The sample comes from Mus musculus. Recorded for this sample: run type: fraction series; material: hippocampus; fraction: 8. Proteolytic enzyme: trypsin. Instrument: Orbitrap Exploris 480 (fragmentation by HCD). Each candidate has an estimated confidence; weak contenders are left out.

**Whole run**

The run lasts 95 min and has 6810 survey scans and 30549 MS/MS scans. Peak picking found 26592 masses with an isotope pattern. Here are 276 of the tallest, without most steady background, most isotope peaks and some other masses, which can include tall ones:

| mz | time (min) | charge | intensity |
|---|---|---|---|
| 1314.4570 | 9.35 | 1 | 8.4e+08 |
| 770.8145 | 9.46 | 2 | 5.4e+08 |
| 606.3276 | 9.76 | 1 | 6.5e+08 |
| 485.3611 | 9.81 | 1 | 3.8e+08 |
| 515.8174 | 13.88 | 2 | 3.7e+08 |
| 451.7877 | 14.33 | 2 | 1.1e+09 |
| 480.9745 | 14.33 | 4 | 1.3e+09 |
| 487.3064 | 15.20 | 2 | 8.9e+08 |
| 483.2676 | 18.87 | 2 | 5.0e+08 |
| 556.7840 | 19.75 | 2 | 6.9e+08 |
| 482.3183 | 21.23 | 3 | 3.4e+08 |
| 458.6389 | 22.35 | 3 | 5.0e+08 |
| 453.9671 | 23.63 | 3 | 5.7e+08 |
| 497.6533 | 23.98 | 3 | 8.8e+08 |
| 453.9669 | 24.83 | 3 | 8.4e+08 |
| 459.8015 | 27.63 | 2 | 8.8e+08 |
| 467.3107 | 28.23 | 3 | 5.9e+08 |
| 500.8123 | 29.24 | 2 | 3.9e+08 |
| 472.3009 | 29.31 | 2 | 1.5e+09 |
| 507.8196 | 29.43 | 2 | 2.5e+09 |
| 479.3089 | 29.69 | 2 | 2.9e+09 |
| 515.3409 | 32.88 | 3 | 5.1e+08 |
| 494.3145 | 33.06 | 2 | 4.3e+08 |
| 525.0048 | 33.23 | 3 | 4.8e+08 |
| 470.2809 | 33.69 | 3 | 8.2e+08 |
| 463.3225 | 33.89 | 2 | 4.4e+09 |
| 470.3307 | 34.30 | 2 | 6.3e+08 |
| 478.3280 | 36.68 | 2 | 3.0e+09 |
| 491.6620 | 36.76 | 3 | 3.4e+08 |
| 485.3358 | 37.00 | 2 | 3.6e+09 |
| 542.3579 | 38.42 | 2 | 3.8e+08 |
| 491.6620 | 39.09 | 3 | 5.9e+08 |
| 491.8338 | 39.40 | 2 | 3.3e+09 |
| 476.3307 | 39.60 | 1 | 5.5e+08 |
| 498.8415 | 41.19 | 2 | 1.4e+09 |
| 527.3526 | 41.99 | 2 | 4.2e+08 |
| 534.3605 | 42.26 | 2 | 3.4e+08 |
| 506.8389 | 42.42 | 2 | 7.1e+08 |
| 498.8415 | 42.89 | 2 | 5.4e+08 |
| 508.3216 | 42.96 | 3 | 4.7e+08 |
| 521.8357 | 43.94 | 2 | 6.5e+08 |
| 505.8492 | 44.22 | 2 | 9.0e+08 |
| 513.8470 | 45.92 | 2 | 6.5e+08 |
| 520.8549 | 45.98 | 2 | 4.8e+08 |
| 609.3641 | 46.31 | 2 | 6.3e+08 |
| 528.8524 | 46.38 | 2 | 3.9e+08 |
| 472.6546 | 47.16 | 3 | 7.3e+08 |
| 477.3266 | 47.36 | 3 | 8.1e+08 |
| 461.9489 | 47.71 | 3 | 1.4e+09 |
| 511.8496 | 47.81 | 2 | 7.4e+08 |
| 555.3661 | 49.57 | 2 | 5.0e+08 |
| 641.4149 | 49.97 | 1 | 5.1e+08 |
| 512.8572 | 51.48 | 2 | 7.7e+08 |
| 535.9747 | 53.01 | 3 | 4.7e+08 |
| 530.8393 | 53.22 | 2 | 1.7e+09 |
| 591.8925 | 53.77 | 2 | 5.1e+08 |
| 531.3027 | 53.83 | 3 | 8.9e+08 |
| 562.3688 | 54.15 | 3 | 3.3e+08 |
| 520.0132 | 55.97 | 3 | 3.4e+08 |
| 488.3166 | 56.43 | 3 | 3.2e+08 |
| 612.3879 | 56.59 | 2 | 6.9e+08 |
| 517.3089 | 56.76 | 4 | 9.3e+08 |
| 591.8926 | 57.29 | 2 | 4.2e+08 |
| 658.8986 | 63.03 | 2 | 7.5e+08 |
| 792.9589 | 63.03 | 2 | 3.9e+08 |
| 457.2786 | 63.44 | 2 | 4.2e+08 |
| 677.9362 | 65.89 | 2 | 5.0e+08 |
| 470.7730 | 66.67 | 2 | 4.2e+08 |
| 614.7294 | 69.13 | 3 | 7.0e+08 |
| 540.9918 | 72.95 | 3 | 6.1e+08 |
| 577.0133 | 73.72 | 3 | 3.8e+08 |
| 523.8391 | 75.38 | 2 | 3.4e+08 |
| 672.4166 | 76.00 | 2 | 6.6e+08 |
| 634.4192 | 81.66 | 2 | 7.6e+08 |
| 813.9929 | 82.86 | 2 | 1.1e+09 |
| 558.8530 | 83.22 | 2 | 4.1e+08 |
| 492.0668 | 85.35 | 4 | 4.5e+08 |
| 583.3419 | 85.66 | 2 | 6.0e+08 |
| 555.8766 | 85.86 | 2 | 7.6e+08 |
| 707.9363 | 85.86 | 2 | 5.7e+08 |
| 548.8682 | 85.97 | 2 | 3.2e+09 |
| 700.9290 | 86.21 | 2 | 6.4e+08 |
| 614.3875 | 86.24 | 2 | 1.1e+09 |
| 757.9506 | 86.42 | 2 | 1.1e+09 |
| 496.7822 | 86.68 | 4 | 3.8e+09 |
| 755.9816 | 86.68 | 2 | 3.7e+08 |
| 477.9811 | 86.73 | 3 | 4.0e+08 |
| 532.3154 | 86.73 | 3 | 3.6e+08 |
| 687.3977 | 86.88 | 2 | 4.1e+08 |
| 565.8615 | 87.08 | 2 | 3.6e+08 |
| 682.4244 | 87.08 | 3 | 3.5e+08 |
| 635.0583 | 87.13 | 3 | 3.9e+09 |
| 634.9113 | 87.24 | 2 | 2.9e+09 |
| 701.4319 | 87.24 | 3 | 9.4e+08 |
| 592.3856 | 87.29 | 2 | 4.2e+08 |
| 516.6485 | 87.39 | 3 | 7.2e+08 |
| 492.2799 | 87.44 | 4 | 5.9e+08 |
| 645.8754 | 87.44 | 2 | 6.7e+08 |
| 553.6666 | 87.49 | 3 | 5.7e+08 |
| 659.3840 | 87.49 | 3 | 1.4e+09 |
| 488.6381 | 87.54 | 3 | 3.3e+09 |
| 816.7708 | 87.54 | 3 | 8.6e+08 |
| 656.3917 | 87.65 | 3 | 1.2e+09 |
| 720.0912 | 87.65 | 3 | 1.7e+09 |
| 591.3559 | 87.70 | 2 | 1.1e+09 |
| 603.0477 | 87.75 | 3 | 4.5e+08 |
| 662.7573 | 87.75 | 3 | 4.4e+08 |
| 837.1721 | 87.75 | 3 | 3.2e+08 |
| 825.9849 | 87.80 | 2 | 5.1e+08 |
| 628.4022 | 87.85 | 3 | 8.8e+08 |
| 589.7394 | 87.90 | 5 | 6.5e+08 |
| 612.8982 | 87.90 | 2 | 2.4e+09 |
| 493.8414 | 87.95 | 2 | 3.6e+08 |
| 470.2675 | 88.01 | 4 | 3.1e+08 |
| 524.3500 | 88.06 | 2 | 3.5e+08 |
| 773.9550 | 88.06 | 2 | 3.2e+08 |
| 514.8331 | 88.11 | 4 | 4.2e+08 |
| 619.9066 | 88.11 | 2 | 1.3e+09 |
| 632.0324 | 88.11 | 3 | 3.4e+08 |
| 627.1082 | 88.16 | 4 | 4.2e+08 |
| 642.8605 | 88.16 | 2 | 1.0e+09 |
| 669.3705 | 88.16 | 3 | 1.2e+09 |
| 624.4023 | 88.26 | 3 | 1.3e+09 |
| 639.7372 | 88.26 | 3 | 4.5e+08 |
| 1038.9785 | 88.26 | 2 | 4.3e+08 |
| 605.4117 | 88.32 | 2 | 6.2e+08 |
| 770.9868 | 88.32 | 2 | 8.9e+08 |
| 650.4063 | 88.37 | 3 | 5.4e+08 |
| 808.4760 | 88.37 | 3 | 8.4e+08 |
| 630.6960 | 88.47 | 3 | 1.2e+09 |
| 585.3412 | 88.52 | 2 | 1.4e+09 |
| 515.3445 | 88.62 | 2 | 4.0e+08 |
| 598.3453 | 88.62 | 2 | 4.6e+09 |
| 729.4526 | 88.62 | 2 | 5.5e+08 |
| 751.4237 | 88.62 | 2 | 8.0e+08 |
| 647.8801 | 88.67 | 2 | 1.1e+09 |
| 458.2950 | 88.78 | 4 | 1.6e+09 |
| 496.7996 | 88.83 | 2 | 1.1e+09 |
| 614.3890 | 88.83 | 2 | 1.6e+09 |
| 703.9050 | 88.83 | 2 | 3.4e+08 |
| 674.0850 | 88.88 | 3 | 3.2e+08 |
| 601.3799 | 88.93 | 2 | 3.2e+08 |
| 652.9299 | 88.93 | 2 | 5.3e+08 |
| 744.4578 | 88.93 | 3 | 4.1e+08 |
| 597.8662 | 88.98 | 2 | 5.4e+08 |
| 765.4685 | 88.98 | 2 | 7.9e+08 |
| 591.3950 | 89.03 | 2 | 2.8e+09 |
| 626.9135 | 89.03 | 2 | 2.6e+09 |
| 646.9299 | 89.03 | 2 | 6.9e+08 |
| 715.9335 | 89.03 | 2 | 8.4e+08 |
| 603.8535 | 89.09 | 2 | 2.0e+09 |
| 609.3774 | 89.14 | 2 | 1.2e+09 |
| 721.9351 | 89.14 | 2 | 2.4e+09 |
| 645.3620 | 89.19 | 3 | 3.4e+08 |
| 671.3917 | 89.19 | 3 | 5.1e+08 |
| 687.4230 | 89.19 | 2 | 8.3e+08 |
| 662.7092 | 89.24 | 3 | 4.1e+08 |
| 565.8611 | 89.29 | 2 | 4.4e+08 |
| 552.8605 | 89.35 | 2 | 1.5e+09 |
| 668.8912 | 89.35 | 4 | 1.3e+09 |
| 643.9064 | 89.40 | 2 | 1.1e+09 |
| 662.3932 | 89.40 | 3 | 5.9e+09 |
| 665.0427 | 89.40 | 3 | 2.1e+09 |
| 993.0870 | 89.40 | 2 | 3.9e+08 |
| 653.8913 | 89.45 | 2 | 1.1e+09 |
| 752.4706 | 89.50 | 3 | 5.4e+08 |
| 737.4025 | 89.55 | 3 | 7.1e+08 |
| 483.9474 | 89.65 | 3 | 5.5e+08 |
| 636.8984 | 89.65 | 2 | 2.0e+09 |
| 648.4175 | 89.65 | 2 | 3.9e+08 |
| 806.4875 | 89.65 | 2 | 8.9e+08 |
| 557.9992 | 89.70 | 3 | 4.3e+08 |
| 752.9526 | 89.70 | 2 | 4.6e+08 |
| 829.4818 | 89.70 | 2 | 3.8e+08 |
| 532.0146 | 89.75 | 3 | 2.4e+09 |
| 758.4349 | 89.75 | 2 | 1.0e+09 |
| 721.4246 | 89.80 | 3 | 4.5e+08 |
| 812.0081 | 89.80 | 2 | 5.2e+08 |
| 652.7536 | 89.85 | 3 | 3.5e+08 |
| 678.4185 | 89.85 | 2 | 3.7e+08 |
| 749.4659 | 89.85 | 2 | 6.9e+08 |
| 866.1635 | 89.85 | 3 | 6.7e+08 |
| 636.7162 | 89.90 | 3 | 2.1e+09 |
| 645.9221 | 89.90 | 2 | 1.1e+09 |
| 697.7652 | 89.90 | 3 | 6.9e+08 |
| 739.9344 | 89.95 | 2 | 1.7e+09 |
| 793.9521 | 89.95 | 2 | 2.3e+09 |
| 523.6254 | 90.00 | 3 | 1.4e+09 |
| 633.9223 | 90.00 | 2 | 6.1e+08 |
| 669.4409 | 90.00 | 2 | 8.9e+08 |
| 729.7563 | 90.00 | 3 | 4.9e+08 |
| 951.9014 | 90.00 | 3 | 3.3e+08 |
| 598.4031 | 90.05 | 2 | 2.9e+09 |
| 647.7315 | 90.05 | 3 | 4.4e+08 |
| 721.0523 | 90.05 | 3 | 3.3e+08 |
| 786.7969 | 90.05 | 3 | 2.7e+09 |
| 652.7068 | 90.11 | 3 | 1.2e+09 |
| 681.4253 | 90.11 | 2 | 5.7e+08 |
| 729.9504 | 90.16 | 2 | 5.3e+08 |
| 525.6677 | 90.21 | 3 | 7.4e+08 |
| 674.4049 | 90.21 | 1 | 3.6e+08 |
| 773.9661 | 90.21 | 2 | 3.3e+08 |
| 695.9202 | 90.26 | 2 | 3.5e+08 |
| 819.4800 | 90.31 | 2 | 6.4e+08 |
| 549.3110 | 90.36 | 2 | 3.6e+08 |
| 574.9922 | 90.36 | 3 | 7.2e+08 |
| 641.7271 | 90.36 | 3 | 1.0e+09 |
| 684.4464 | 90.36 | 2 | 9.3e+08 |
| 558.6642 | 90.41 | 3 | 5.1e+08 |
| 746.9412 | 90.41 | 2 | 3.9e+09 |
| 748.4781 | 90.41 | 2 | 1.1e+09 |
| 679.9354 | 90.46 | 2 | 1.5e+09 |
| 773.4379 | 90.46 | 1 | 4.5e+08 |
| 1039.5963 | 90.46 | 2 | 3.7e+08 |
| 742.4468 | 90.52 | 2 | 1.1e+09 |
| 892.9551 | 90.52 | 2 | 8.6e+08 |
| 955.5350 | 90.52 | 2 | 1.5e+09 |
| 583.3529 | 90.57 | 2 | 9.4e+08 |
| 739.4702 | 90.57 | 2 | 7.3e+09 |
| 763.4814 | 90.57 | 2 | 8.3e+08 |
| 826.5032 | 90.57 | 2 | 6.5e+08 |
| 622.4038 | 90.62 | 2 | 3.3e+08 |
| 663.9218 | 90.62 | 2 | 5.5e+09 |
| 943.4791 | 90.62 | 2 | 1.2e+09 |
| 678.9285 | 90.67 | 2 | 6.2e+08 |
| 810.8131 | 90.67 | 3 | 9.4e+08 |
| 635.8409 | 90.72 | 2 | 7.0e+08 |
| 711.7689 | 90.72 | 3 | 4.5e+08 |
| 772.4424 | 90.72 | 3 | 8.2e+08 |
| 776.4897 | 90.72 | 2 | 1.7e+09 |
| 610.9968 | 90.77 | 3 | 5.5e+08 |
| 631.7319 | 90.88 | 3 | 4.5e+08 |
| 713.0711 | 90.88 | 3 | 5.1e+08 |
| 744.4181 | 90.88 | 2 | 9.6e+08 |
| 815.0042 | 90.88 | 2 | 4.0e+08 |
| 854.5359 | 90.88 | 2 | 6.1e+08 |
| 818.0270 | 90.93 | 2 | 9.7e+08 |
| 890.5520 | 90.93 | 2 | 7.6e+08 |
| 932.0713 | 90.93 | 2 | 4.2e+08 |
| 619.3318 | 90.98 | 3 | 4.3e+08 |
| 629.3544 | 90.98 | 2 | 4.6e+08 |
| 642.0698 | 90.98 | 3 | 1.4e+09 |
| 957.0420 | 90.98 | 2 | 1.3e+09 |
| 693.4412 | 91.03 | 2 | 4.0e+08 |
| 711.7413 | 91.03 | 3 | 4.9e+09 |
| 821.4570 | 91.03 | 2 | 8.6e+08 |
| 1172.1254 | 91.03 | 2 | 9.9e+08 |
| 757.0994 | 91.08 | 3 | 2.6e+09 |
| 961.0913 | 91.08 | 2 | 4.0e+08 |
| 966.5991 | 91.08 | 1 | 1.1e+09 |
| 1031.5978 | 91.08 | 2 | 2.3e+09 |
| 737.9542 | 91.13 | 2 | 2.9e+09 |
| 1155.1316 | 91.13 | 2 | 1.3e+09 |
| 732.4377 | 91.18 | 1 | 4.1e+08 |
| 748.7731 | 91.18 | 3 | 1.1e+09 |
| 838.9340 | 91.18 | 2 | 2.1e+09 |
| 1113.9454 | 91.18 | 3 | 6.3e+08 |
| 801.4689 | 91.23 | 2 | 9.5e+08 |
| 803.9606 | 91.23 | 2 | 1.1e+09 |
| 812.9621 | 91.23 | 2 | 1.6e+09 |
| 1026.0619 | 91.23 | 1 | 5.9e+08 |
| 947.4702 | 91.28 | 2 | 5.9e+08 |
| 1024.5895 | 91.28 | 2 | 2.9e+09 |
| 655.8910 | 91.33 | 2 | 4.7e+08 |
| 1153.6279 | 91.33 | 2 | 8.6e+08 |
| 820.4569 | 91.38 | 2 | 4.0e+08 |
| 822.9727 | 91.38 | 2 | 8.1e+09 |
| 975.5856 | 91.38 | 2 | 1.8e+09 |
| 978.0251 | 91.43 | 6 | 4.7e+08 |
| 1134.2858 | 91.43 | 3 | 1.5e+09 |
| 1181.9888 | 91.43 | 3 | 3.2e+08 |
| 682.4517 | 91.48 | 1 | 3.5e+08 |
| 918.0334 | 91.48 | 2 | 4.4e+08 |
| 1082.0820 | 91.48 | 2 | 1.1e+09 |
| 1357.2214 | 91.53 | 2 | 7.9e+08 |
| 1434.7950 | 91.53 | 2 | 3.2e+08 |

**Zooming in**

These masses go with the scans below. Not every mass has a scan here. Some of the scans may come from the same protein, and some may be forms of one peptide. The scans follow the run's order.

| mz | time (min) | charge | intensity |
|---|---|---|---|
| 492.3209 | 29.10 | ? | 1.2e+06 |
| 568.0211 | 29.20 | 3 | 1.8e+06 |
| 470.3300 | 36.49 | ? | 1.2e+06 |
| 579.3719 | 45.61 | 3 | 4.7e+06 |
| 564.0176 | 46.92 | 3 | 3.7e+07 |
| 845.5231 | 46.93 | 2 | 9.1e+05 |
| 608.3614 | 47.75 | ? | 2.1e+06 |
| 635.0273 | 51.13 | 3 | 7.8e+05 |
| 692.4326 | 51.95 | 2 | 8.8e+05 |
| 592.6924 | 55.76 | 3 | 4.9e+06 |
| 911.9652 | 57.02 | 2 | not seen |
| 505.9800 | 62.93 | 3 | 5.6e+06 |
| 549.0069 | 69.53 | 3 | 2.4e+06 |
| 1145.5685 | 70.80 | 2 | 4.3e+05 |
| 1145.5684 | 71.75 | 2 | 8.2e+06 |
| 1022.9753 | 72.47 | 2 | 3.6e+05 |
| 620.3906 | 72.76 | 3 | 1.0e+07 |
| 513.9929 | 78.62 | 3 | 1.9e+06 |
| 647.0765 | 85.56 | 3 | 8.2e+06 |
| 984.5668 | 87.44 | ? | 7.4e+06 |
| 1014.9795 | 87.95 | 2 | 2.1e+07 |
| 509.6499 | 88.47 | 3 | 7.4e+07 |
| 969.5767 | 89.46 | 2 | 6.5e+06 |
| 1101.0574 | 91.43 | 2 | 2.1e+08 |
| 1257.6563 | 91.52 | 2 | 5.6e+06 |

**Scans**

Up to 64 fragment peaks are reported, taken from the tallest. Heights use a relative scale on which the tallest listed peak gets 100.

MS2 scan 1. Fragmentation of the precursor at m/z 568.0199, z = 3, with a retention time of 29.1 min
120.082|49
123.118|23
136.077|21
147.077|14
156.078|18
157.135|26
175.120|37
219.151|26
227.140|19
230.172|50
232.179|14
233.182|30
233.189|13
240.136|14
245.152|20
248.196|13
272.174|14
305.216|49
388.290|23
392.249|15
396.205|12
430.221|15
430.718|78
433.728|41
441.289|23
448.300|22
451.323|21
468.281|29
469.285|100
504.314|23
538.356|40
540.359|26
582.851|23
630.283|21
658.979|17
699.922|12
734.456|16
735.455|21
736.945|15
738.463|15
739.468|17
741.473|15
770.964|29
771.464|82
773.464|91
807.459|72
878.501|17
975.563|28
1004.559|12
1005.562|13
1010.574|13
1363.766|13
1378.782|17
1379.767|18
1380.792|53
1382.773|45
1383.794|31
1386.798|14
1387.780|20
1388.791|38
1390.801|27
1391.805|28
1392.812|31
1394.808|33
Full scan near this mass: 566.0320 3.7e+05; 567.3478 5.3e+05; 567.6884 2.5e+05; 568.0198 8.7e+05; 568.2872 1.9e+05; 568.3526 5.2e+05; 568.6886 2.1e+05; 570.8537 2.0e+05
Likeliest peptide: (+304.21)-SK(+304.21)APGDK(+304.21)S
Certainty: probable
Also possible: none found
Ions assigned: [(305.216, "cleaved tag"), (392.249, "b1"), (448.300, "b3++"), (538.356, "y2"), (582.851, "b6++"), (807.459, "y5"), (878.501, "y6")]

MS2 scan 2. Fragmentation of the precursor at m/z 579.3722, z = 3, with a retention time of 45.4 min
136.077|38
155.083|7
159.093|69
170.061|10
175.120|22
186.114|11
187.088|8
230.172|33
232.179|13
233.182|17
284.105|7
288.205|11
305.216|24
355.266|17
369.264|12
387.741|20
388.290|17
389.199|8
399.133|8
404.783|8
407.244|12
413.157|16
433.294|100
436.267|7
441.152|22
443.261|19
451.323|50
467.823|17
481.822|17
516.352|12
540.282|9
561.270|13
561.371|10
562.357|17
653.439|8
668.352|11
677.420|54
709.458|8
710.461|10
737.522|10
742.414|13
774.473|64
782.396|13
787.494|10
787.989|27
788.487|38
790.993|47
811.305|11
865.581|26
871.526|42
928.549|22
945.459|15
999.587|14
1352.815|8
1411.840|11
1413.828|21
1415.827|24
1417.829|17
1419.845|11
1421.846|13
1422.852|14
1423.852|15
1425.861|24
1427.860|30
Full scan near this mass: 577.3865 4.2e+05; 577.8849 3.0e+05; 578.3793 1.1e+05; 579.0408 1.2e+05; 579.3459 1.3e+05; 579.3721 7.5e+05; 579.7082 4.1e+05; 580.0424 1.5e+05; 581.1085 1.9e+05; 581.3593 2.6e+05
Likeliest peptide: (+304.21)-K(+304.21)AGPPPEK(+304.21)
Certainty: secure
Also possible: none found
Ions assigned: [(305.216, "cleaved tag"), (369.264, "b1++"), (387.741, "y4++"), (404.783, "b2++"), (433.294, "b3++"), (436.267, "y5++"), (451.323, "y1"), (481.822, "b4++"), (562.357, "y2-H2O"), (677.420, "y3"), (737.522, "b1"), (774.473, "y4"), (865.581, "b3"), (871.526, "y5"), (928.549, "y6"), (999.587, "y7")]

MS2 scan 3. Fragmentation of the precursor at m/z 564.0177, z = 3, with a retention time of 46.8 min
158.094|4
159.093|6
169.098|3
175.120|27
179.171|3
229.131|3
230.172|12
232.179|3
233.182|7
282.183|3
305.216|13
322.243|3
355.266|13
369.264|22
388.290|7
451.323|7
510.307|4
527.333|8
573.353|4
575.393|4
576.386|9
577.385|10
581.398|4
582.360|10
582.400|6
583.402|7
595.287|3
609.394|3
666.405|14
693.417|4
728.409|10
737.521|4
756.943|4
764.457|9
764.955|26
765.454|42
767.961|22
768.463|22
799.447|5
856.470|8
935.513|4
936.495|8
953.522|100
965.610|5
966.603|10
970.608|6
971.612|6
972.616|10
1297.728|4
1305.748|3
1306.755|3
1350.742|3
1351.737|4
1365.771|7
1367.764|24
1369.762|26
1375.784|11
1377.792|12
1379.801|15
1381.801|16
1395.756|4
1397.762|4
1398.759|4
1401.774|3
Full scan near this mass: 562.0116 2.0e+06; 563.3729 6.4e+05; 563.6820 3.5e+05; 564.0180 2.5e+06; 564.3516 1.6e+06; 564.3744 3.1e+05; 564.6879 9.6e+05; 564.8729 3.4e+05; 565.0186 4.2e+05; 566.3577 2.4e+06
Likeliest peptide: (+304.21)-K(+304.21)PGAGGSPALAR
Certainty: secure
Also possible: none found
Ions assigned: [(158.094, "y1-NH3"), (175.120, "y1"), (229.131, "y2-NH3"), (282.183, "int(PAL)"), (305.216, "cleaved tag"), (369.264, "b1++"), (510.307, "y5-NH3"), (527.333, "y5"), (573.353, "b7-H2O++"), (582.360, "b7++"), (666.405, "b9++"), (728.409, "y8"), (737.521, "b1"), (799.447, "y9"), (856.470, "y10"), (935.513, "y11-H2O"), (936.495, "y11-NH3"), (953.522, "y11")]

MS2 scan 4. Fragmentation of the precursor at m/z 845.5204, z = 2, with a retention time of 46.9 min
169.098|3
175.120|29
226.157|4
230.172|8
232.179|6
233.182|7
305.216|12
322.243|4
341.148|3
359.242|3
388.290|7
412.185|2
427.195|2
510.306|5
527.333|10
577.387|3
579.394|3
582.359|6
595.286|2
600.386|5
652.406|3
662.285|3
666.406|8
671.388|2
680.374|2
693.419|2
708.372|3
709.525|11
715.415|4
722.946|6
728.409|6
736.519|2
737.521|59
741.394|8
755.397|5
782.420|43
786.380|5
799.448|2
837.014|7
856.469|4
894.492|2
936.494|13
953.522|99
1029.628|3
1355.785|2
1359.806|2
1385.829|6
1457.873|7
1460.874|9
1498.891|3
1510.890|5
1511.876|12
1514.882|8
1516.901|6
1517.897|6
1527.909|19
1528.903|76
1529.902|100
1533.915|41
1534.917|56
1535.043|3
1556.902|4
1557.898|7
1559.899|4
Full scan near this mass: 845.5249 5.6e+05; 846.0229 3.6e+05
Same neutral mass as scan 3, at another charge and at about the same time. Recurring here: that scan's b7++, b9++, y1, y5, y8, y9, y10 and y11.
Likeliest peptide: (+304.21)-K(+304.21)PGAGGSPALAR
Certainty: secure
Also possible: none found
Ions assigned: [(175.120, "y1"), (305.216, "cleaved tag"), (359.242, "y3"), (427.195, "int(PGAGGS)"), (510.306, "y5-NH3"), (527.333, "y5"), (582.359, "b7++"), (666.406, "b9++"), (671.388, "y7"), (709.525, "a1"), (722.946, "b10++"), (728.409, "y8"), (737.521, "b1"), (782.420, "y9-NH3"), (799.448, "y9"), (837.014, "prec-NH3++"), (856.469, "y10"), (936.494, "y11-NH3"), (953.522, "y11"), (1498.891, "b11-NH3")]

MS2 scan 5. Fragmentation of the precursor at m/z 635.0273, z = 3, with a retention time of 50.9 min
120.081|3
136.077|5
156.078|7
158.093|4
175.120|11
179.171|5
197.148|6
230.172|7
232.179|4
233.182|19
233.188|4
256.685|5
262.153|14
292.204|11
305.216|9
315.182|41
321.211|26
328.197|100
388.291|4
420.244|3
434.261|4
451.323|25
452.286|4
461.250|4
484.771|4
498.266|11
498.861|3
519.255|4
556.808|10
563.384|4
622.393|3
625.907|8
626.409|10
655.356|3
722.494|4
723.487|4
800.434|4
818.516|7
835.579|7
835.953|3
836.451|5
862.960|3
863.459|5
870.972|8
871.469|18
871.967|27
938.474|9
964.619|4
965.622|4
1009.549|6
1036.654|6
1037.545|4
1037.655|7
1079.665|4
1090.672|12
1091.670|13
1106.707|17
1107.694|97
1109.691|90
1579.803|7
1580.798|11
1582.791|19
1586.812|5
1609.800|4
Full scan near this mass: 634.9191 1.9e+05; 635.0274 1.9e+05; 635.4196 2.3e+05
Likeliest peptide: (+304.21)-FVASK(+304.21)NEQESR
Certainty: probable
Also possible: none found
Ions assigned: [(120.081, "Imm-F"), (158.093, "y1-NH3"), (175.120, "y1"), (262.153, "y2"), (305.216, "cleaved tag"), (452.286, "b1"), (519.255, "y4"), (622.393, "b3")]

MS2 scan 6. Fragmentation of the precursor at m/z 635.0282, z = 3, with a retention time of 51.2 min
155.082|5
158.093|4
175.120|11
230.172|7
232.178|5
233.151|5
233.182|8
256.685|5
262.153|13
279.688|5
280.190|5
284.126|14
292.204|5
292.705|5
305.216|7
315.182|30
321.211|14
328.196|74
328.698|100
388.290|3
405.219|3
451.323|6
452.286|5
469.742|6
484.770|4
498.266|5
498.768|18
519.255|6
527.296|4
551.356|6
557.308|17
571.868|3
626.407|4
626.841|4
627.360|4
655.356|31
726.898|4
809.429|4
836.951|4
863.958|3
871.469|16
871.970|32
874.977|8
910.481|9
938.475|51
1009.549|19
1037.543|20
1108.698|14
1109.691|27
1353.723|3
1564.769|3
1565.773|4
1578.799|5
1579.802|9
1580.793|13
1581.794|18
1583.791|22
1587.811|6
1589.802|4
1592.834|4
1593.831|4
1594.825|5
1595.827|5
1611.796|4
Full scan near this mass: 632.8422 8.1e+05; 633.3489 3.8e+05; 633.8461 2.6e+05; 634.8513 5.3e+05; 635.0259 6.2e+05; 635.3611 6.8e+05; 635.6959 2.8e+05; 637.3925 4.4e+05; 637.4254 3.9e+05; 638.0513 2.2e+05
Same precursor as scan 5 and at about the same time. Shared peaks include scan 5's b1, y1, y2 and y4.
Likeliest peptide: (+304.21)-FVASK(+304.21)NEQESR
Certainty: probable
Also possible: none found
Ions assigned: [(158.093, "y1-NH3"), (175.120, "y1"), (262.153, "y2"), (305.216, "cleaved tag"), (452.286, "b1"), (519.255, "y4"), (551.356, "b2")]

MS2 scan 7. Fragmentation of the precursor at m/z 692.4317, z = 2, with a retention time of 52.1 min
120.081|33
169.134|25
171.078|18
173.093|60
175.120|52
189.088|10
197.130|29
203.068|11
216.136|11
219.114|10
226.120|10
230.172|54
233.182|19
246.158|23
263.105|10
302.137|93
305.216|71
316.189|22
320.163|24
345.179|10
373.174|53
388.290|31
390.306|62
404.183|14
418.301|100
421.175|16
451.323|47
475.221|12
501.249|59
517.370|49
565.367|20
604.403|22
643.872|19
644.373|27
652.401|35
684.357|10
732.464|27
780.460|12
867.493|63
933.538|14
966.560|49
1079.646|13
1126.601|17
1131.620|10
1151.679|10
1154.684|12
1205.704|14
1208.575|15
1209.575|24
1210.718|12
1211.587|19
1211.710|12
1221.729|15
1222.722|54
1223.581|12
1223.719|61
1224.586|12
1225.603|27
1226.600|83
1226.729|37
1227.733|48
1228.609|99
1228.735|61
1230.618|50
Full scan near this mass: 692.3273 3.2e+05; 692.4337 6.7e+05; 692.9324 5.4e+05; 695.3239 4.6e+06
Likeliest peptide: (+304.21)-IVSQSNK(+304.21)
Certainty: secure
Also possible: none found
Ions assigned: [(305.216, "cleaved tag"), (390.306, "a1"), (418.301, "b1"), (451.323, "y1"), (517.370, "b2"), (565.367, "y2"), (604.403, "b3"), (652.401, "y3"), (732.464, "b4"), (780.460, "y4"), (867.493, "y5"), (933.538, "b6"), (966.560, "y6")]

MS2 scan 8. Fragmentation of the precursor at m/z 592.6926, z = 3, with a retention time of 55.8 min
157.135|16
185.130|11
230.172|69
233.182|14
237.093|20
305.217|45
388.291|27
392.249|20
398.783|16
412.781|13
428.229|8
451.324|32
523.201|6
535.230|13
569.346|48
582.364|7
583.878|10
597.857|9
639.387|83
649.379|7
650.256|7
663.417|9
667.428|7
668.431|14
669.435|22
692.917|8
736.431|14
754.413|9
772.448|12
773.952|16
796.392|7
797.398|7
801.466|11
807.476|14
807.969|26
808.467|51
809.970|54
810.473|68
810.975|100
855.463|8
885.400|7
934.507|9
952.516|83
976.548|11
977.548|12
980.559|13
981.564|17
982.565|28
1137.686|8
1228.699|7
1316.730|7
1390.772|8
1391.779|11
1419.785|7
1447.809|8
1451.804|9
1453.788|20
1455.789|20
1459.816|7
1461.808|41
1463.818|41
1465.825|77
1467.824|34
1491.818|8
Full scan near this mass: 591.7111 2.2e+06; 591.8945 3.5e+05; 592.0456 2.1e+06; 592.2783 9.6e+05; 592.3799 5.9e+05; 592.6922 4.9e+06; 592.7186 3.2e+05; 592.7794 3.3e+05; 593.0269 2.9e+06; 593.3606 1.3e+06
Likeliest peptide: (+304.21)-SK(+304.21)PTDGMK(+304.21)
Certainty: secure
Also possible: none found
Ions assigned: [(305.217, "cleaved tag"), (392.249, "b1"), (412.781, "b2++"), (451.324, "y1"), (569.346, "b5++"), (582.364, "y2"), (597.857, "b6++"), (639.387, "y3"), (692.917, "y7++"), (754.413, "y4"), (855.463, "y5"), (934.507, "y6-H2O"), (952.516, "y6"), (1137.686, "b5")]

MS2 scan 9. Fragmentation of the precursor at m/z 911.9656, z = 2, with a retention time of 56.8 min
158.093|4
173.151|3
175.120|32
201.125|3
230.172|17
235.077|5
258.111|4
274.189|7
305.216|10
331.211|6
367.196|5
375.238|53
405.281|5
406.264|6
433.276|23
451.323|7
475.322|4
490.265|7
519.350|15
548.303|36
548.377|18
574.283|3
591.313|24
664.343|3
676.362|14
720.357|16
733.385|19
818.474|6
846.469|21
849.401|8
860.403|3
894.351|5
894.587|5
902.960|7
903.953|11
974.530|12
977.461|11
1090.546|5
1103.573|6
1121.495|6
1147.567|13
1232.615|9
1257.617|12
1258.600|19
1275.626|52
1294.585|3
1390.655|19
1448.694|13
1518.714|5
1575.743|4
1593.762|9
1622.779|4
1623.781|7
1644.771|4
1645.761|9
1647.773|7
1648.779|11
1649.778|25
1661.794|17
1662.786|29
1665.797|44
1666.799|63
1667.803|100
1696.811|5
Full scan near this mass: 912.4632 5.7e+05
Likeliest peptide: (+304.21)-QDQGLQEETDTVR
Certainty: secure
Also possible: none found
Ions assigned: [(158.093, "y1-NH3"), (175.120, "y1"), (201.125, "int(TV)"), (258.111, "int(QE)"), (274.189, "y2"), (305.216, "cleaved tag"), (375.238, "y3"), (405.281, "a1"), (433.276, "b1"), (490.265, "y4"), (548.303, "b2"), (574.283, "y10++"), (591.313, "y5"), (676.362, "b3"), (720.357, "y6"), (733.385, "b4"), (818.474, "a5"), (846.469, "b5"), (849.401, "y7"), (902.960, "prec-H2O++"), (974.530, "b6"), (977.461, "y8"), (1090.546, "y9"), (1103.573, "b7"), (1147.567, "y10"), (1232.615, "b8"), (1257.617, "y11-H2O"), (1258.600, "y11-NH3"), (1275.626, "y11"), (1390.655, "y12"), (1448.694, "b10")]

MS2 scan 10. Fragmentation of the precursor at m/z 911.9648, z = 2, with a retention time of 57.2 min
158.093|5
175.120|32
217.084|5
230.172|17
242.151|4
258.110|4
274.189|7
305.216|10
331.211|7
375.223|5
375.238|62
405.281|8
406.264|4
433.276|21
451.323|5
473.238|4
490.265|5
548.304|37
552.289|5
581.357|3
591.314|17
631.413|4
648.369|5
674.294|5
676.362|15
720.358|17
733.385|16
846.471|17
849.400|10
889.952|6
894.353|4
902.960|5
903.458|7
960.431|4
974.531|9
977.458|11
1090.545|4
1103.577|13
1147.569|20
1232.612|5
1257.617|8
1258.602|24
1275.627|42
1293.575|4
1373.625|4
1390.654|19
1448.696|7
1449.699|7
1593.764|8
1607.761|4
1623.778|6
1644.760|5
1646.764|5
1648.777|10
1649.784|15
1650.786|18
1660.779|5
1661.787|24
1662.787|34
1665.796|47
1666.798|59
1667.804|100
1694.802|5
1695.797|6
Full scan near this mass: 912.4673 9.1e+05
Same precursor as scan 9 and at about the same time. Shared peaks include scan 9's y5, y6, y7, y8, y9, y10, y11 and y12.
Likeliest peptide: (+304.21)-QDQGLQEETDTVR
Certainty: secure
Also possible: none found
Ions assigned: [(158.093, "y1-NH3"), (175.120, "y1"), (217.084, "int(TD)"), (242.151, "int(LQ)"), (258.110, "int(QE)"), (274.189, "y2"), (305.216, "cleaved tag"), (375.238, "y3"), (405.281, "a1"), (433.276, "b1"), (473.238, "y4-NH3"), (490.265, "y4"), (548.304, "b2"), (591.314, "y5"), (648.369, "a3"), (676.362, "b3"), (720.358, "y6"), (733.385, "b4"), (846.471, "b5"), (849.400, "y7"), (902.960, "prec-H2O++"), (903.458, "prec-NH3++"), (960.431, "y8-NH3"), (974.531, "b6"), (977.458, "y8"), (1090.545, "y9"), (1103.577, "b7"), (1147.569, "y10"), (1232.612, "b8"), (1257.617, "y11-H2O"), (1258.602, "y11-NH3"), (1275.627, "y11"), (1373.625, "y12-NH3"), (1390.654, "y12"), (1448.696, "b10"), (1449.699, "b10 13C")]

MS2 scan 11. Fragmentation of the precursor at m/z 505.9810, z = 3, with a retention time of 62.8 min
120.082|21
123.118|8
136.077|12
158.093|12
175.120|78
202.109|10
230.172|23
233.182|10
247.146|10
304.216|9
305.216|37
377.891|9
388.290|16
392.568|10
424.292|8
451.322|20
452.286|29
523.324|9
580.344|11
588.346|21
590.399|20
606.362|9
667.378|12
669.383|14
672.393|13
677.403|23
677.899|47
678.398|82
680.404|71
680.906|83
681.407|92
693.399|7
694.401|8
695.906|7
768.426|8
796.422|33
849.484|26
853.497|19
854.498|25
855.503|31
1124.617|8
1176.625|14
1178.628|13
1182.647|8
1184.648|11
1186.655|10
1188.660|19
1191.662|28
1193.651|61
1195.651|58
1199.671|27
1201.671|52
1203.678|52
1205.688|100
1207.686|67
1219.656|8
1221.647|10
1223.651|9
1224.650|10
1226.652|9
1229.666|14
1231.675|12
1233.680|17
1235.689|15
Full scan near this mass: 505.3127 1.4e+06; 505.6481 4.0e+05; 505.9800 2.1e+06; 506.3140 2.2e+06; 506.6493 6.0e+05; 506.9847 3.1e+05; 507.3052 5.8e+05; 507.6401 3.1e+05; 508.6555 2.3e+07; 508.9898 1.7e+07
Likeliest peptide: (+304.21)-FQSEIK(+304.21)R
Certainty: probable
Also possible: none found
Ions assigned: [(120.082, "Imm-F"), (158.093, "y1-NH3"), (175.120, "y1"), (304.216, "y2++"), (305.216, "cleaved tag"), (424.292, "a1"), (452.286, "b1"), (580.344, "b2"), (590.399, "y2-NH3"), (667.378, "b3"), (768.426, "a4"), (796.422, "b4")]

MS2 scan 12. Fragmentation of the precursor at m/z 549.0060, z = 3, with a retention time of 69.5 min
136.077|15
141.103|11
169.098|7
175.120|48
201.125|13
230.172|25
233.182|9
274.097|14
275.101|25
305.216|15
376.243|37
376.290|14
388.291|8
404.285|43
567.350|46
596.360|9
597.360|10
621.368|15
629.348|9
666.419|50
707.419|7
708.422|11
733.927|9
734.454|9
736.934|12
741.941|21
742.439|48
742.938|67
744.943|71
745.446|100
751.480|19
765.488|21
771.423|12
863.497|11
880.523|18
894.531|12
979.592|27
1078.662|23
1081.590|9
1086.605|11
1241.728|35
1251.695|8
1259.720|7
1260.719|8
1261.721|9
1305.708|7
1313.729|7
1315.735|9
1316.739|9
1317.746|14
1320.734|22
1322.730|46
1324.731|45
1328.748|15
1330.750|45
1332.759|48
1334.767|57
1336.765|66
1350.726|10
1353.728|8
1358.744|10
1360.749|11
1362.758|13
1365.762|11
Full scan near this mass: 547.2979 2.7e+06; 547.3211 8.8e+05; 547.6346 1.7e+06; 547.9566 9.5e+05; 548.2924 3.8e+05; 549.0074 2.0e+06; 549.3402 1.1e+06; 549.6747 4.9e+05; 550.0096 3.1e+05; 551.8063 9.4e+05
Likeliest peptide: (+304.21)-VYVVEGSK(+304.21)R
Certainty: secure
Also possible: none found
Ions assigned: [(136.077, "Imm-Y"), (175.120, "y1"), (305.216, "cleaved tag"), (376.243, "y4++"), (376.290, "a1"), (404.285, "b1"), (567.350, "b2"), (621.368, "y8++"), (666.419, "b3"), (734.454, "y4-NH3"), (751.480, "y4"), (765.488, "b4"), (863.497, "y5-NH3"), (880.523, "y5"), (894.531, "b5"), (979.592, "y6"), (1078.662, "y7"), (1241.728, "y8")]

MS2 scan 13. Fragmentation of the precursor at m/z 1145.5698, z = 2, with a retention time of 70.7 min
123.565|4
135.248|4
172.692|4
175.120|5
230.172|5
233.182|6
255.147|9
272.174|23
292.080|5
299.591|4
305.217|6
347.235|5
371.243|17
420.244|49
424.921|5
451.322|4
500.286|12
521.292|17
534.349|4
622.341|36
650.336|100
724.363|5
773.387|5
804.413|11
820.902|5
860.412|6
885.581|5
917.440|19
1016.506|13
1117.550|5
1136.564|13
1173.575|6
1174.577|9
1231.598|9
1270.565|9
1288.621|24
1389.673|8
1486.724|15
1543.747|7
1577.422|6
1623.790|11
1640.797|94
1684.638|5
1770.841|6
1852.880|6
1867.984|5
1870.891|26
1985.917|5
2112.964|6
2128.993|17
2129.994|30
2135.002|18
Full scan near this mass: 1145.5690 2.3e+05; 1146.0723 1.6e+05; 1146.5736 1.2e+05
Likeliest peptide: (+304.21)-DTEPGPTGGGTVGSSGEEVPR
Certainty: secure
Also possible: none found
Ions assigned: [(175.120, "y1"), (255.147, "y2-NH3"), (272.174, "y2"), (305.217, "cleaved tag"), (371.243, "y3"), (420.244, "b1"), (500.286, "y4"), (521.292, "b2"), (622.341, "a3"), (650.336, "b3"), (773.387, "y7"), (804.413, "b5"), (820.902, "y18++"), (860.412, "y8"), (917.440, "y9"), (1016.506, "y10"), (1117.550, "y11"), (1136.564, "prec-H2O++"), (1173.575, "b10"), (1174.577, "y12"), (1231.598, "y13"), (1288.621, "y14"), (1389.673, "y15"), (1486.724, "y16"), (1543.747, "y17"), (1640.797, "y18"), (1852.880, "y20-H2O"), (1870.891, "y20")]

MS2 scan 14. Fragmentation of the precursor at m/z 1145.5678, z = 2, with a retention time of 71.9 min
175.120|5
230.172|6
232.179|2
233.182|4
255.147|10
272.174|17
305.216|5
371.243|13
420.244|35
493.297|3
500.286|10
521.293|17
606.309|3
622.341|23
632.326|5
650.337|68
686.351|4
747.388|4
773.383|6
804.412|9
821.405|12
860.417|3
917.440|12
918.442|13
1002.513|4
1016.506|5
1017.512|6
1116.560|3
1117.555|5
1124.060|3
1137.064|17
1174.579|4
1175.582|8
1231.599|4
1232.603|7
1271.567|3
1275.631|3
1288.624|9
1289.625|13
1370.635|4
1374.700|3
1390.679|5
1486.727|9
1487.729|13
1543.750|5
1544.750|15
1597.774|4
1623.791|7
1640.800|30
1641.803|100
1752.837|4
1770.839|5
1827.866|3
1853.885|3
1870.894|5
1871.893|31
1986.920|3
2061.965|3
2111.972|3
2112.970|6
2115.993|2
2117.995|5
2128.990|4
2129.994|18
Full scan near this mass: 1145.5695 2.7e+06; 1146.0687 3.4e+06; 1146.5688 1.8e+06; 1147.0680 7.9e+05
The same precursor as scan 13. The peaks in common include scan 13's y11, y12, y13, y14, y16, y17, y18 and y20.
Likeliest peptide: (+304.21)-DTEPGPTGGGTVGSSGEEVPR
Certainty: secure
Also possible: none found
Ions assigned: [(175.120, "y1"), (255.147, "y2-NH3"), (272.174, "y2"), (305.216, "cleaved tag"), (371.243, "y3"), (420.244, "b1"), (493.297, "a2"), (500.286, "y4"), (521.293, "b2"), (622.341, "a3"), (632.326, "b3-H2O"), (650.337, "b3"), (686.351, "y6"), (747.388, "b4"), (773.383, "y7"), (804.412, "b5"), (860.417, "y8"), (917.440, "y9"), (918.442, "y9 13C"), (1002.513, "b7"), (1016.506, "y10"), (1017.512, "y10 13C"), (1116.560, "b9"), (1117.555, "y11"), (1137.064, "prec-NH3++"), (1174.579, "y12"), (1231.599, "y13"), (1288.624, "y14"), (1289.625, "y14 13C"), (1486.727, "y16"), (1487.729, "y16 13C"), (1543.750, "y17"), (1640.800, "y18"), (1870.894, "y20")]

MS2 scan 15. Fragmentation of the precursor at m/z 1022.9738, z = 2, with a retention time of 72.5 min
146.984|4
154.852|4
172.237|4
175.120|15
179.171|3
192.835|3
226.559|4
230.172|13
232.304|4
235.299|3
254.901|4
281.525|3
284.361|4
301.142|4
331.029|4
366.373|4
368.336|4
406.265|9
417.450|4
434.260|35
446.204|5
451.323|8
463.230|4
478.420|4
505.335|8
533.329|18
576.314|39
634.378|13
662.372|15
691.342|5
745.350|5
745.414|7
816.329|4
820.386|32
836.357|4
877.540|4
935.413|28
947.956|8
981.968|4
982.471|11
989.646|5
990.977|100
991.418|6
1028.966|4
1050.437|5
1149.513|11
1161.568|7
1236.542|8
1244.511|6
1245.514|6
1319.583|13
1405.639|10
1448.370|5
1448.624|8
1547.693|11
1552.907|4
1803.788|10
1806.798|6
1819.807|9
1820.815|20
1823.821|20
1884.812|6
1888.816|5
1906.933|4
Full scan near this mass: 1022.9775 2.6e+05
Likeliest peptide: (+304.21)-EVEM(+15.99)SVDDEDINSSR
Certainty: secure
Also possible: none found
Ions assigned: [(175.120, "y1"), (406.265, "a1"), (434.260, "b1"), (446.204, "y4-NH3"), (463.230, "y4"), (505.335, "a2"), (533.329, "b2"), (576.314, "y5"), (634.378, "a3"), (662.372, "b3"), (691.342, "y6"), (745.414, "b4-CH4SO"), (820.386, "y7"), (935.413, "y8"), (990.977, "prec-CH4SO++"), (1050.437, "y9"), (1149.513, "y10"), (1161.568, "b8-CH4SO"), (1236.542, "y11"), (1319.583, "y12-CH4SO"), (1405.639, "b10-CH4SO"), (1448.624, "y13-CH4SO"), (1547.693, "y14-CH4SO")]

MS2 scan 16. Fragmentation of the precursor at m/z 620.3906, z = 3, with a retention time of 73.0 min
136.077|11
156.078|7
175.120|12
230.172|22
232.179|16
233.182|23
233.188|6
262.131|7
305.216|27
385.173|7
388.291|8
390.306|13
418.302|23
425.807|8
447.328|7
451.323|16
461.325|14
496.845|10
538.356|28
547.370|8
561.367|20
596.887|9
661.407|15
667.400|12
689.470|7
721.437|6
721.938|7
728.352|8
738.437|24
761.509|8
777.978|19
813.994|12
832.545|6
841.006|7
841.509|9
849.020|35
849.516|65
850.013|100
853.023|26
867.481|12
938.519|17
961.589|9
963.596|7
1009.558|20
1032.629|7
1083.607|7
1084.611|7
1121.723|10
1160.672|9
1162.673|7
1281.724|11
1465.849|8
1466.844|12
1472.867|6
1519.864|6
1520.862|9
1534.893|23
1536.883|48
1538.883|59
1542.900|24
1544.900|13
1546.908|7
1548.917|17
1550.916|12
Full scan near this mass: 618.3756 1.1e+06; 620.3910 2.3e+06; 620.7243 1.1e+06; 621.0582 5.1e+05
Likeliest peptide: (+304.21)-LK(+304.21)AAEAESK(+304.21)
Certainty: secure
Also possible: none found
Ions assigned: [(305.216, "cleaved tag"), (390.306, "a1"), (418.302, "b1"), (425.807, "b2++"), (451.323, "y1"), (461.325, "b3++"), (496.845, "b4++"), (538.356, "y2"), (561.367, "b5++"), (596.887, "b6++"), (661.407, "b7++"), (667.400, "y3"), (721.437, "y8++"), (721.938, "y8++ 13C"), (738.437, "y4"), (867.481, "y5"), (938.519, "y6"), (1009.558, "y7"), (1121.723, "b5")]

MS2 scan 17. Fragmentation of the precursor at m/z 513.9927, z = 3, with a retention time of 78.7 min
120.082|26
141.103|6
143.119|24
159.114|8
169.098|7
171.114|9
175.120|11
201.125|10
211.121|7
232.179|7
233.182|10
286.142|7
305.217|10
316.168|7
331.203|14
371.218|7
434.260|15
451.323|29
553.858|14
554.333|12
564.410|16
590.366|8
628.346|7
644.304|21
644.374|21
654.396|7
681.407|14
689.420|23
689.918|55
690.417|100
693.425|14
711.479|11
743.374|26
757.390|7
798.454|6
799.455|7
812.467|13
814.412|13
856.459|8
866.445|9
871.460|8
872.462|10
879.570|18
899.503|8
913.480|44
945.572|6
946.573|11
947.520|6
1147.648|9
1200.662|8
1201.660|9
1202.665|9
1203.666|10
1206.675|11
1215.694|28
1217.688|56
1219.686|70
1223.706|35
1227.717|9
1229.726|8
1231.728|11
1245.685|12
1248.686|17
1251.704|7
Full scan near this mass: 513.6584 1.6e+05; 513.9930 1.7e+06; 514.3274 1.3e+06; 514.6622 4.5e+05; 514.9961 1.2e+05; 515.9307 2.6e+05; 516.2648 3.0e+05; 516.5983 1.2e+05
Likeliest peptide: (+304.21)-EARPAFLK(+304.21)
Certainty: secure
Also possible: none found
Ions assigned: [(120.082, "Imm-F"), (305.217, "cleaved tag"), (331.203, "b3++"), (371.218, "b4-NH3++"), (434.260, "b1"), (451.323, "y1"), (553.858, "y7++"), (564.410, "y2"), (644.374, "b3-NH3"), (711.479, "y3"), (812.467, "b5-NH3"), (879.570, "y5")]

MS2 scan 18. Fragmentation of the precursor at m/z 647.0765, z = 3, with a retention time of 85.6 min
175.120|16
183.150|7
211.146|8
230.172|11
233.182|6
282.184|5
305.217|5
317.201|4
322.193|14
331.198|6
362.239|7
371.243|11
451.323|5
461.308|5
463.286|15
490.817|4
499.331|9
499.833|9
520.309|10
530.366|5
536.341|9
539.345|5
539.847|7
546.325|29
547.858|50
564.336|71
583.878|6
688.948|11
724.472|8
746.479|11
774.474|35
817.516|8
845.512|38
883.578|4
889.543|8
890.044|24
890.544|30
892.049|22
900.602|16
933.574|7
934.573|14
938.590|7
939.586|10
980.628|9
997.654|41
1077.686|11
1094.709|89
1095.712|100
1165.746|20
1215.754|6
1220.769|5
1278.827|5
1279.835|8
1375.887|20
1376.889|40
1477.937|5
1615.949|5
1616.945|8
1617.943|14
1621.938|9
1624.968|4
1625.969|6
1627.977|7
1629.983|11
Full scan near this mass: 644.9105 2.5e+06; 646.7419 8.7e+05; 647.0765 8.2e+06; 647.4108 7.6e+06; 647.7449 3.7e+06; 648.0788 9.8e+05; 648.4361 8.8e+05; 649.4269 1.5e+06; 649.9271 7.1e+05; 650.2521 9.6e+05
Likeliest peptide: (+304.21)-GTTPLAPPPK(+304.21)PVR
Certainty: secure
Also possible: none found
Ions assigned: [(175.120, "y1"), (183.150, "int(PL-CO)"), (211.146, "int(PL)"), (282.184, "int(PLA)"), (305.217, "cleaved tag"), (362.239, "b1"), (371.243, "y3"), (463.286, "b2"), (490.817, "y6-NH3++"), (499.331, "y6++"), (499.833, "y6++ 13C"), (530.366, "int(PK(+304.21))"), (536.341, "a3"), (539.345, "y7-NH3++"), (539.847, "y7-NH3++ 13C"), (546.325, "b3-H2O"), (547.858, "y7++"), (564.336, "b3"), (724.472, "int(PPPK(+304.21))"), (746.479, "a5"), (774.474, "b5"), (817.516, "a6"), (845.512, "b6"), (883.578, "y5-NH3"), (900.602, "y5"), (980.628, "y6-NH3"), (997.654, "y6"), (1077.686, "y7-NH3"), (1094.709, "y7"), (1095.712, "y7 13C"), (1165.746, "y8"), (1278.827, "y9"), (1375.887, "y10")]

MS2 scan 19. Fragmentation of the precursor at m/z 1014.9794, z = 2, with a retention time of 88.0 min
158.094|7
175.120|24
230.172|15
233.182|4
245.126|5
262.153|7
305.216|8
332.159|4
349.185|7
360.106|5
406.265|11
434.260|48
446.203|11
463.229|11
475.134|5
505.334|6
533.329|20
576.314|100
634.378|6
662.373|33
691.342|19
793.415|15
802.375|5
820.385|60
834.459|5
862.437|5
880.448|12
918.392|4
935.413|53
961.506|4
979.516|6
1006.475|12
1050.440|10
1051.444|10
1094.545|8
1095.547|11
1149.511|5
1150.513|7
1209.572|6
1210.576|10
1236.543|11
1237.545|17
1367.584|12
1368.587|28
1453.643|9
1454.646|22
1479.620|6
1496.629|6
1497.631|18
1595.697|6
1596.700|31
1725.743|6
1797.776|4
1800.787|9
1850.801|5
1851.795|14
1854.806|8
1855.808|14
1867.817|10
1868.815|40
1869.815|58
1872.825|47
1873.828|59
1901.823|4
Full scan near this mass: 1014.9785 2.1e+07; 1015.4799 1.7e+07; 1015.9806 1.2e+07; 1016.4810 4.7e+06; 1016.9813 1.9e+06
Relative to scan 15, the neutral mass is about 15.99 Da lighter. Shared peaks include that scan's y4, y5, y6, y7, y8, y9, y10 and y11.
Likeliest peptide: (+304.21)-EVEMSVDDEDINSSR
Certainty: secure
Also possible: none found
Ions assigned: [(158.094, "y1-NH3"), (175.120, "y1"), (245.126, "y2-NH3"), (262.153, "y2"), (305.216, "cleaved tag"), (332.159, "y3-NH3"), (349.185, "y3"), (360.106, "int(DDE)"), (406.265, "a1"), (434.260, "b1"), (446.203, "y4-NH3"), (463.229, "y4"), (475.134, "int(DDED)"), (505.334, "a2"), (533.329, "b2"), (576.314, "y5"), (634.378, "a3"), (662.373, "b3"), (691.342, "y6"), (793.415, "b4"), (802.375, "y7-H2O"), (820.385, "y7"), (862.437, "b5-H2O"), (880.448, "b5"), (918.392, "y8-NH3"), (935.413, "y8"), (961.506, "b6-H2O"), (979.516, "b6"), (1006.475, "prec-NH3++"), (1050.440, "y9"), (1051.444, "y9 13C"), (1094.545, "b7"), (1095.547, "b7 13C"), (1149.511, "y10"), (1150.513, "y10 13C"), (1209.572, "b8"), (1236.543, "y11"), (1367.584, "y12"), (1453.643, "b10"), (1496.629, "y13"), (1595.697, "y14")]

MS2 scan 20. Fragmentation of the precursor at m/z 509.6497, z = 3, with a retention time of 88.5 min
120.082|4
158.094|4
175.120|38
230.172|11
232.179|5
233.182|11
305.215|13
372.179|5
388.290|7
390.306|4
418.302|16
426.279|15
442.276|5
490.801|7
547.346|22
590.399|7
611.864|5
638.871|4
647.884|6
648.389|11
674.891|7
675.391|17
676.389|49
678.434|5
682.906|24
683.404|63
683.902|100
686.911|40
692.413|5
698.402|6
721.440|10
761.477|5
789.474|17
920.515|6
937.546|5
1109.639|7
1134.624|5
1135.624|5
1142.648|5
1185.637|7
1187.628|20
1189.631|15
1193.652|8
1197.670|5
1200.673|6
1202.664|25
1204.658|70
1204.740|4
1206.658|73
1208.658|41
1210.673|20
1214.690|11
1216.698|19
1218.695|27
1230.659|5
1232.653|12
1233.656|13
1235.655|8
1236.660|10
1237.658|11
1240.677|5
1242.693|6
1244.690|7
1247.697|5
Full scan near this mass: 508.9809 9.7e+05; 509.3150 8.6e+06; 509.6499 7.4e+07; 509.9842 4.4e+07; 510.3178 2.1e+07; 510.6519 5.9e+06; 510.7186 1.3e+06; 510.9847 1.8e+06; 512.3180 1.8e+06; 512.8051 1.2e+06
Likeliest peptide: (+304.21)-LEEIMK(+304.21)R
Certainty: secure
Also possible: none found
Ions assigned: [(158.094, "y1-NH3"), (175.120, "y1"), (305.215, "cleaved tag"), (372.179, "int(EEI)"), (390.306, "a1"), (418.302, "b1"), (426.279, "y4++"), (490.801, "y5++"), (547.346, "b2"), (590.399, "y2-NH3"), (648.389, "a3"), (676.389, "b3"), (721.440, "y3-NH3"), (761.477, "a4"), (789.474, "b4"), (920.515, "b5"), (1109.639, "y6")]

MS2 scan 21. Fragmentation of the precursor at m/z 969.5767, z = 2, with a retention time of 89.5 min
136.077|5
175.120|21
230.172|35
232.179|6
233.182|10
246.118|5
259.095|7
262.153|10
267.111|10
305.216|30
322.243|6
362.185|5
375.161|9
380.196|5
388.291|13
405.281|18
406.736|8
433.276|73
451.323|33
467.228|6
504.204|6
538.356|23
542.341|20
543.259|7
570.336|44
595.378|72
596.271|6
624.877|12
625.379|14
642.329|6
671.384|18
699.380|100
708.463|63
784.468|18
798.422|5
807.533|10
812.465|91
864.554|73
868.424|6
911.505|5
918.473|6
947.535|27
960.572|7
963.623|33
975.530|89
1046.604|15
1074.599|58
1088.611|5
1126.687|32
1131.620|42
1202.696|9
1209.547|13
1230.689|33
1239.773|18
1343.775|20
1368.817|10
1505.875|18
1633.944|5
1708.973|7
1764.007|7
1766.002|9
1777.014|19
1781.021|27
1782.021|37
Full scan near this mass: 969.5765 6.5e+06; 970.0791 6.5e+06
Likeliest peptide: (+304.21)-QHELYVGVLGSK(+304.21)
Certainty: secure
Also possible: none found
Ions assigned: [(136.077, "Imm-Y"), (267.111, "int(HE)"), (305.216, "cleaved tag"), (362.185, "int(HEL-H2O)"), (380.196, "int(HEL)"), (405.281, "a1"), (433.276, "b1"), (451.323, "y1"), (538.356, "y2"), (542.341, "a2"), (543.259, "int(HELY)"), (570.336, "b2"), (595.378, "y3"), (671.384, "a3"), (699.380, "b3"), (708.463, "y4"), (784.468, "a4"), (807.533, "y5"), (812.465, "b4"), (864.554, "y6"), (947.535, "a5"), (960.572, "prec-H2O++"), (963.623, "y7"), (975.530, "b5"), (1046.604, "a6"), (1074.599, "b6"), (1126.687, "y8"), (1131.620, "b7"), (1202.696, "a8"), (1230.689, "b8"), (1239.773, "y9"), (1343.775, "b9"), (1368.817, "y10"), (1505.875, "y11")]

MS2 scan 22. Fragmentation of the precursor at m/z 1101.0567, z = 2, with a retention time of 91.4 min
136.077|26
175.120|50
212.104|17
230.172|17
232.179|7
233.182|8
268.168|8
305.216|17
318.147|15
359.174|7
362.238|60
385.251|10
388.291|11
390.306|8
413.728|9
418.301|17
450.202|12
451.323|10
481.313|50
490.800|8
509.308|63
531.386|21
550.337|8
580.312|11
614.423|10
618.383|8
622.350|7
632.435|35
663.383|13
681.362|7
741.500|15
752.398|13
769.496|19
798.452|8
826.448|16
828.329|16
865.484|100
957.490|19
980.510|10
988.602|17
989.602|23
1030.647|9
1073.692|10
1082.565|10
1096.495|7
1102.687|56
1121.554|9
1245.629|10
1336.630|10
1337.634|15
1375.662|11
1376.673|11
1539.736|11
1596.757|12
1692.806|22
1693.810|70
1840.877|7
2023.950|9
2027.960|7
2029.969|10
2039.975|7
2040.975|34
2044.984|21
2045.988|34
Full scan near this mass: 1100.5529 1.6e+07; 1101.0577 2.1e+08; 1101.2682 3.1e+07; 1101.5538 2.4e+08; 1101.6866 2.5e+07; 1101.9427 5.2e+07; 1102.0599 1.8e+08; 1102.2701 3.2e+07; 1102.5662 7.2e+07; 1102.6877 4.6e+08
Likeliest peptide: (+304.21)-GFPGYMYTDLATIYER
Certainty: secure
Also possible: none found
Ions assigned: [(136.077, "Imm-Y"), (175.120, "y1"), (305.216, "cleaved tag"), (318.147, "int(PGY)"), (362.238, "b1"), (450.202, "y3-NH3"), (481.313, "a2"), (509.308, "b2"), (580.312, "y4"), (663.383, "b4"), (681.362, "y5"), (752.398, "y6"), (798.452, "a5"), (826.448, "b5"), (865.484, "y7"), (957.490, "b6"), (980.510, "y8"), (1336.630, "b9"), (1337.634, "b9 13C"), (1375.662, "y11"), (1376.673, "y11 13C"), (1692.806, "y14")]

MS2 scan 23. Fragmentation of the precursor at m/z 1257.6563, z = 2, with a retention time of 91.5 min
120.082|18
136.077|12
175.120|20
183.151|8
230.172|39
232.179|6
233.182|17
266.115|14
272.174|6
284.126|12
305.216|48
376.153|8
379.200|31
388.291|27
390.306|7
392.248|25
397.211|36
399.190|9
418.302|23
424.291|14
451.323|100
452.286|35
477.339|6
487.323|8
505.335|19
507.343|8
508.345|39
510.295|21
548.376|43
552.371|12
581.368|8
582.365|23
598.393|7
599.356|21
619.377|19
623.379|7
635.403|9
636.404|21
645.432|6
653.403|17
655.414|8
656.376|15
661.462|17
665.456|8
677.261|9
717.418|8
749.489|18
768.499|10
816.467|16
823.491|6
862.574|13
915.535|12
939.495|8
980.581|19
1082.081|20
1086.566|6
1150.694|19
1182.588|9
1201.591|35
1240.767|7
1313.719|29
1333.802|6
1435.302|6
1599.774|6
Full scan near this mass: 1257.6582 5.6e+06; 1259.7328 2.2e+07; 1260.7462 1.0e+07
Likeliest peptide: (+304.21)-FFGPGEFDPSVDVYAMK(+304.21)
Certainty: secure
Also possible: none found
Ions assigned: [(120.082, "Imm-F"), (136.077, "Imm-Y"), (266.115, "int(PGE-H2O)"), (284.126, "int(PGE)"), (305.216, "cleaved tag"), (399.190, "int(DPSV)"), (424.291, "a1"), (451.323, "y1"), (452.286, "b1"), (582.365, "y2"), (599.356, "b2"), (653.403, "y3"), (656.376, "b3"), (816.467, "y4"), (915.535, "y5"), (939.495, "b6"), (1086.566, "b7"), (1201.591, "b8"), (1313.719, "y9"), (1599.774, "b12")]

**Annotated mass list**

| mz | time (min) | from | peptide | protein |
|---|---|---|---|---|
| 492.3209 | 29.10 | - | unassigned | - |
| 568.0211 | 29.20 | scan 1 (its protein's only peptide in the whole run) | (+304.21)-SK(+304.21)APGDK(+304.21)S | Micall1 (rests on one peptide) |
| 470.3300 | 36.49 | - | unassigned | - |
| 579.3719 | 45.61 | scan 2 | (+304.21)-K(+304.21)AGPPPEK(+304.21) | Hnrnpul1 |
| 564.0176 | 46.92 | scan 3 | (+304.21)-K(+304.21)PGAGGSPALAR | Map7d1 |
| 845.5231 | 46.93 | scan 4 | (+304.21)-K(+304.21)PGAGGSPALAR | Map7d1 |
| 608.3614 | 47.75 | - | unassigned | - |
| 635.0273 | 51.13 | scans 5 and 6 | (+304.21)-FVASK(+304.21)NEQESR | Reps1 |
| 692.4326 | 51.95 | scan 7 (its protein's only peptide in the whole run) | (+304.21)-IVSQSNK(+304.21) | Uncharacterized protein FLJ45252 homolog (Q6PIU9) (rests on one peptide) |
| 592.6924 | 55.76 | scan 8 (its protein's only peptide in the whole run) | (+304.21)-SK(+304.21)PTDGMK(+304.21) | Kyat3 (rests on one peptide) |
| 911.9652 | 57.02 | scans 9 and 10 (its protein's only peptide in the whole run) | (+304.21)-QDQGLQEETDTVR | Tspyl4 (rests on one peptide) |
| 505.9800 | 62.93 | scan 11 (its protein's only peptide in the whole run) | (+304.21)-FQSEIK(+304.21)R | Wdfy3 (rests on one peptide) |
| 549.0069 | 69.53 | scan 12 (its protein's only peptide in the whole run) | (+304.21)-VYVVEGSK(+304.21)R | Zmpste24 (rests on one peptide) |
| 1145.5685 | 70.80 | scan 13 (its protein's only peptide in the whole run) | (+304.21)-DTEPGPTGGGTVGSSGEEVPR | Mtss2 (rests on one peptide) |
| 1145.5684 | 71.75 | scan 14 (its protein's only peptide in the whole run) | (+304.21)-DTEPGPTGGGTVGSSGEEVPR | Mtss2 (rests on one peptide) |
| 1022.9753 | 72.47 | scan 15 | (+304.21)-EVEM(+15.99)SVDDEDINSSR | Anln |
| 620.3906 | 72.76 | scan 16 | (+304.21)-LK(+304.21)AAEAESK(+304.21) | Mta1 (or a close relative) |
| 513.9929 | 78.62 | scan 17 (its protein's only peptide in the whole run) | (+304.21)-EARPAFLK(+304.21) | Arhgef17 (rests on one peptide) |
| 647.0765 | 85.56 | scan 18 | (+304.21)-GTTPLAPPPK(+304.21)PVR | Reps1 |
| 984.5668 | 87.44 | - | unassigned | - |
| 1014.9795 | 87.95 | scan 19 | (+304.21)-EVEMSVDDEDINSSR | Anln |
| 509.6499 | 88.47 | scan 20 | (+304.21)-LEEIMK(+304.21)R | Map7d1 |
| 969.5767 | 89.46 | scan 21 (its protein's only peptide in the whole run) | (+304.21)-QHELYVGVLGSK(+304.21) | Ddah1 (rests on one peptide) |
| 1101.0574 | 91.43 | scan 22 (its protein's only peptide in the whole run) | (+304.21)-GFPGYMYTDLATIYER | Atp6v1b2 (or a close relative) (rests on one peptide) |
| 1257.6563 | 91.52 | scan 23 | (+304.21)-FFGPGEFDPSVDVYAMK(+304.21) | Pip4k2b |

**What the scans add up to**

- Scans 3, 4 and 20: 2 peptides of MAP7 domain-containing protein 1 (Map7d1, A2AJI0). These scans cover residues 395-406 and 718-724 of its 846 residues.
- Scans 5, 6 and 18: 2 peptides of RalBP1-associated Eps domain-containing protein 1 (Reps1, O54916). These scans cover residues 101-111 and 691-703 of its 795 residues.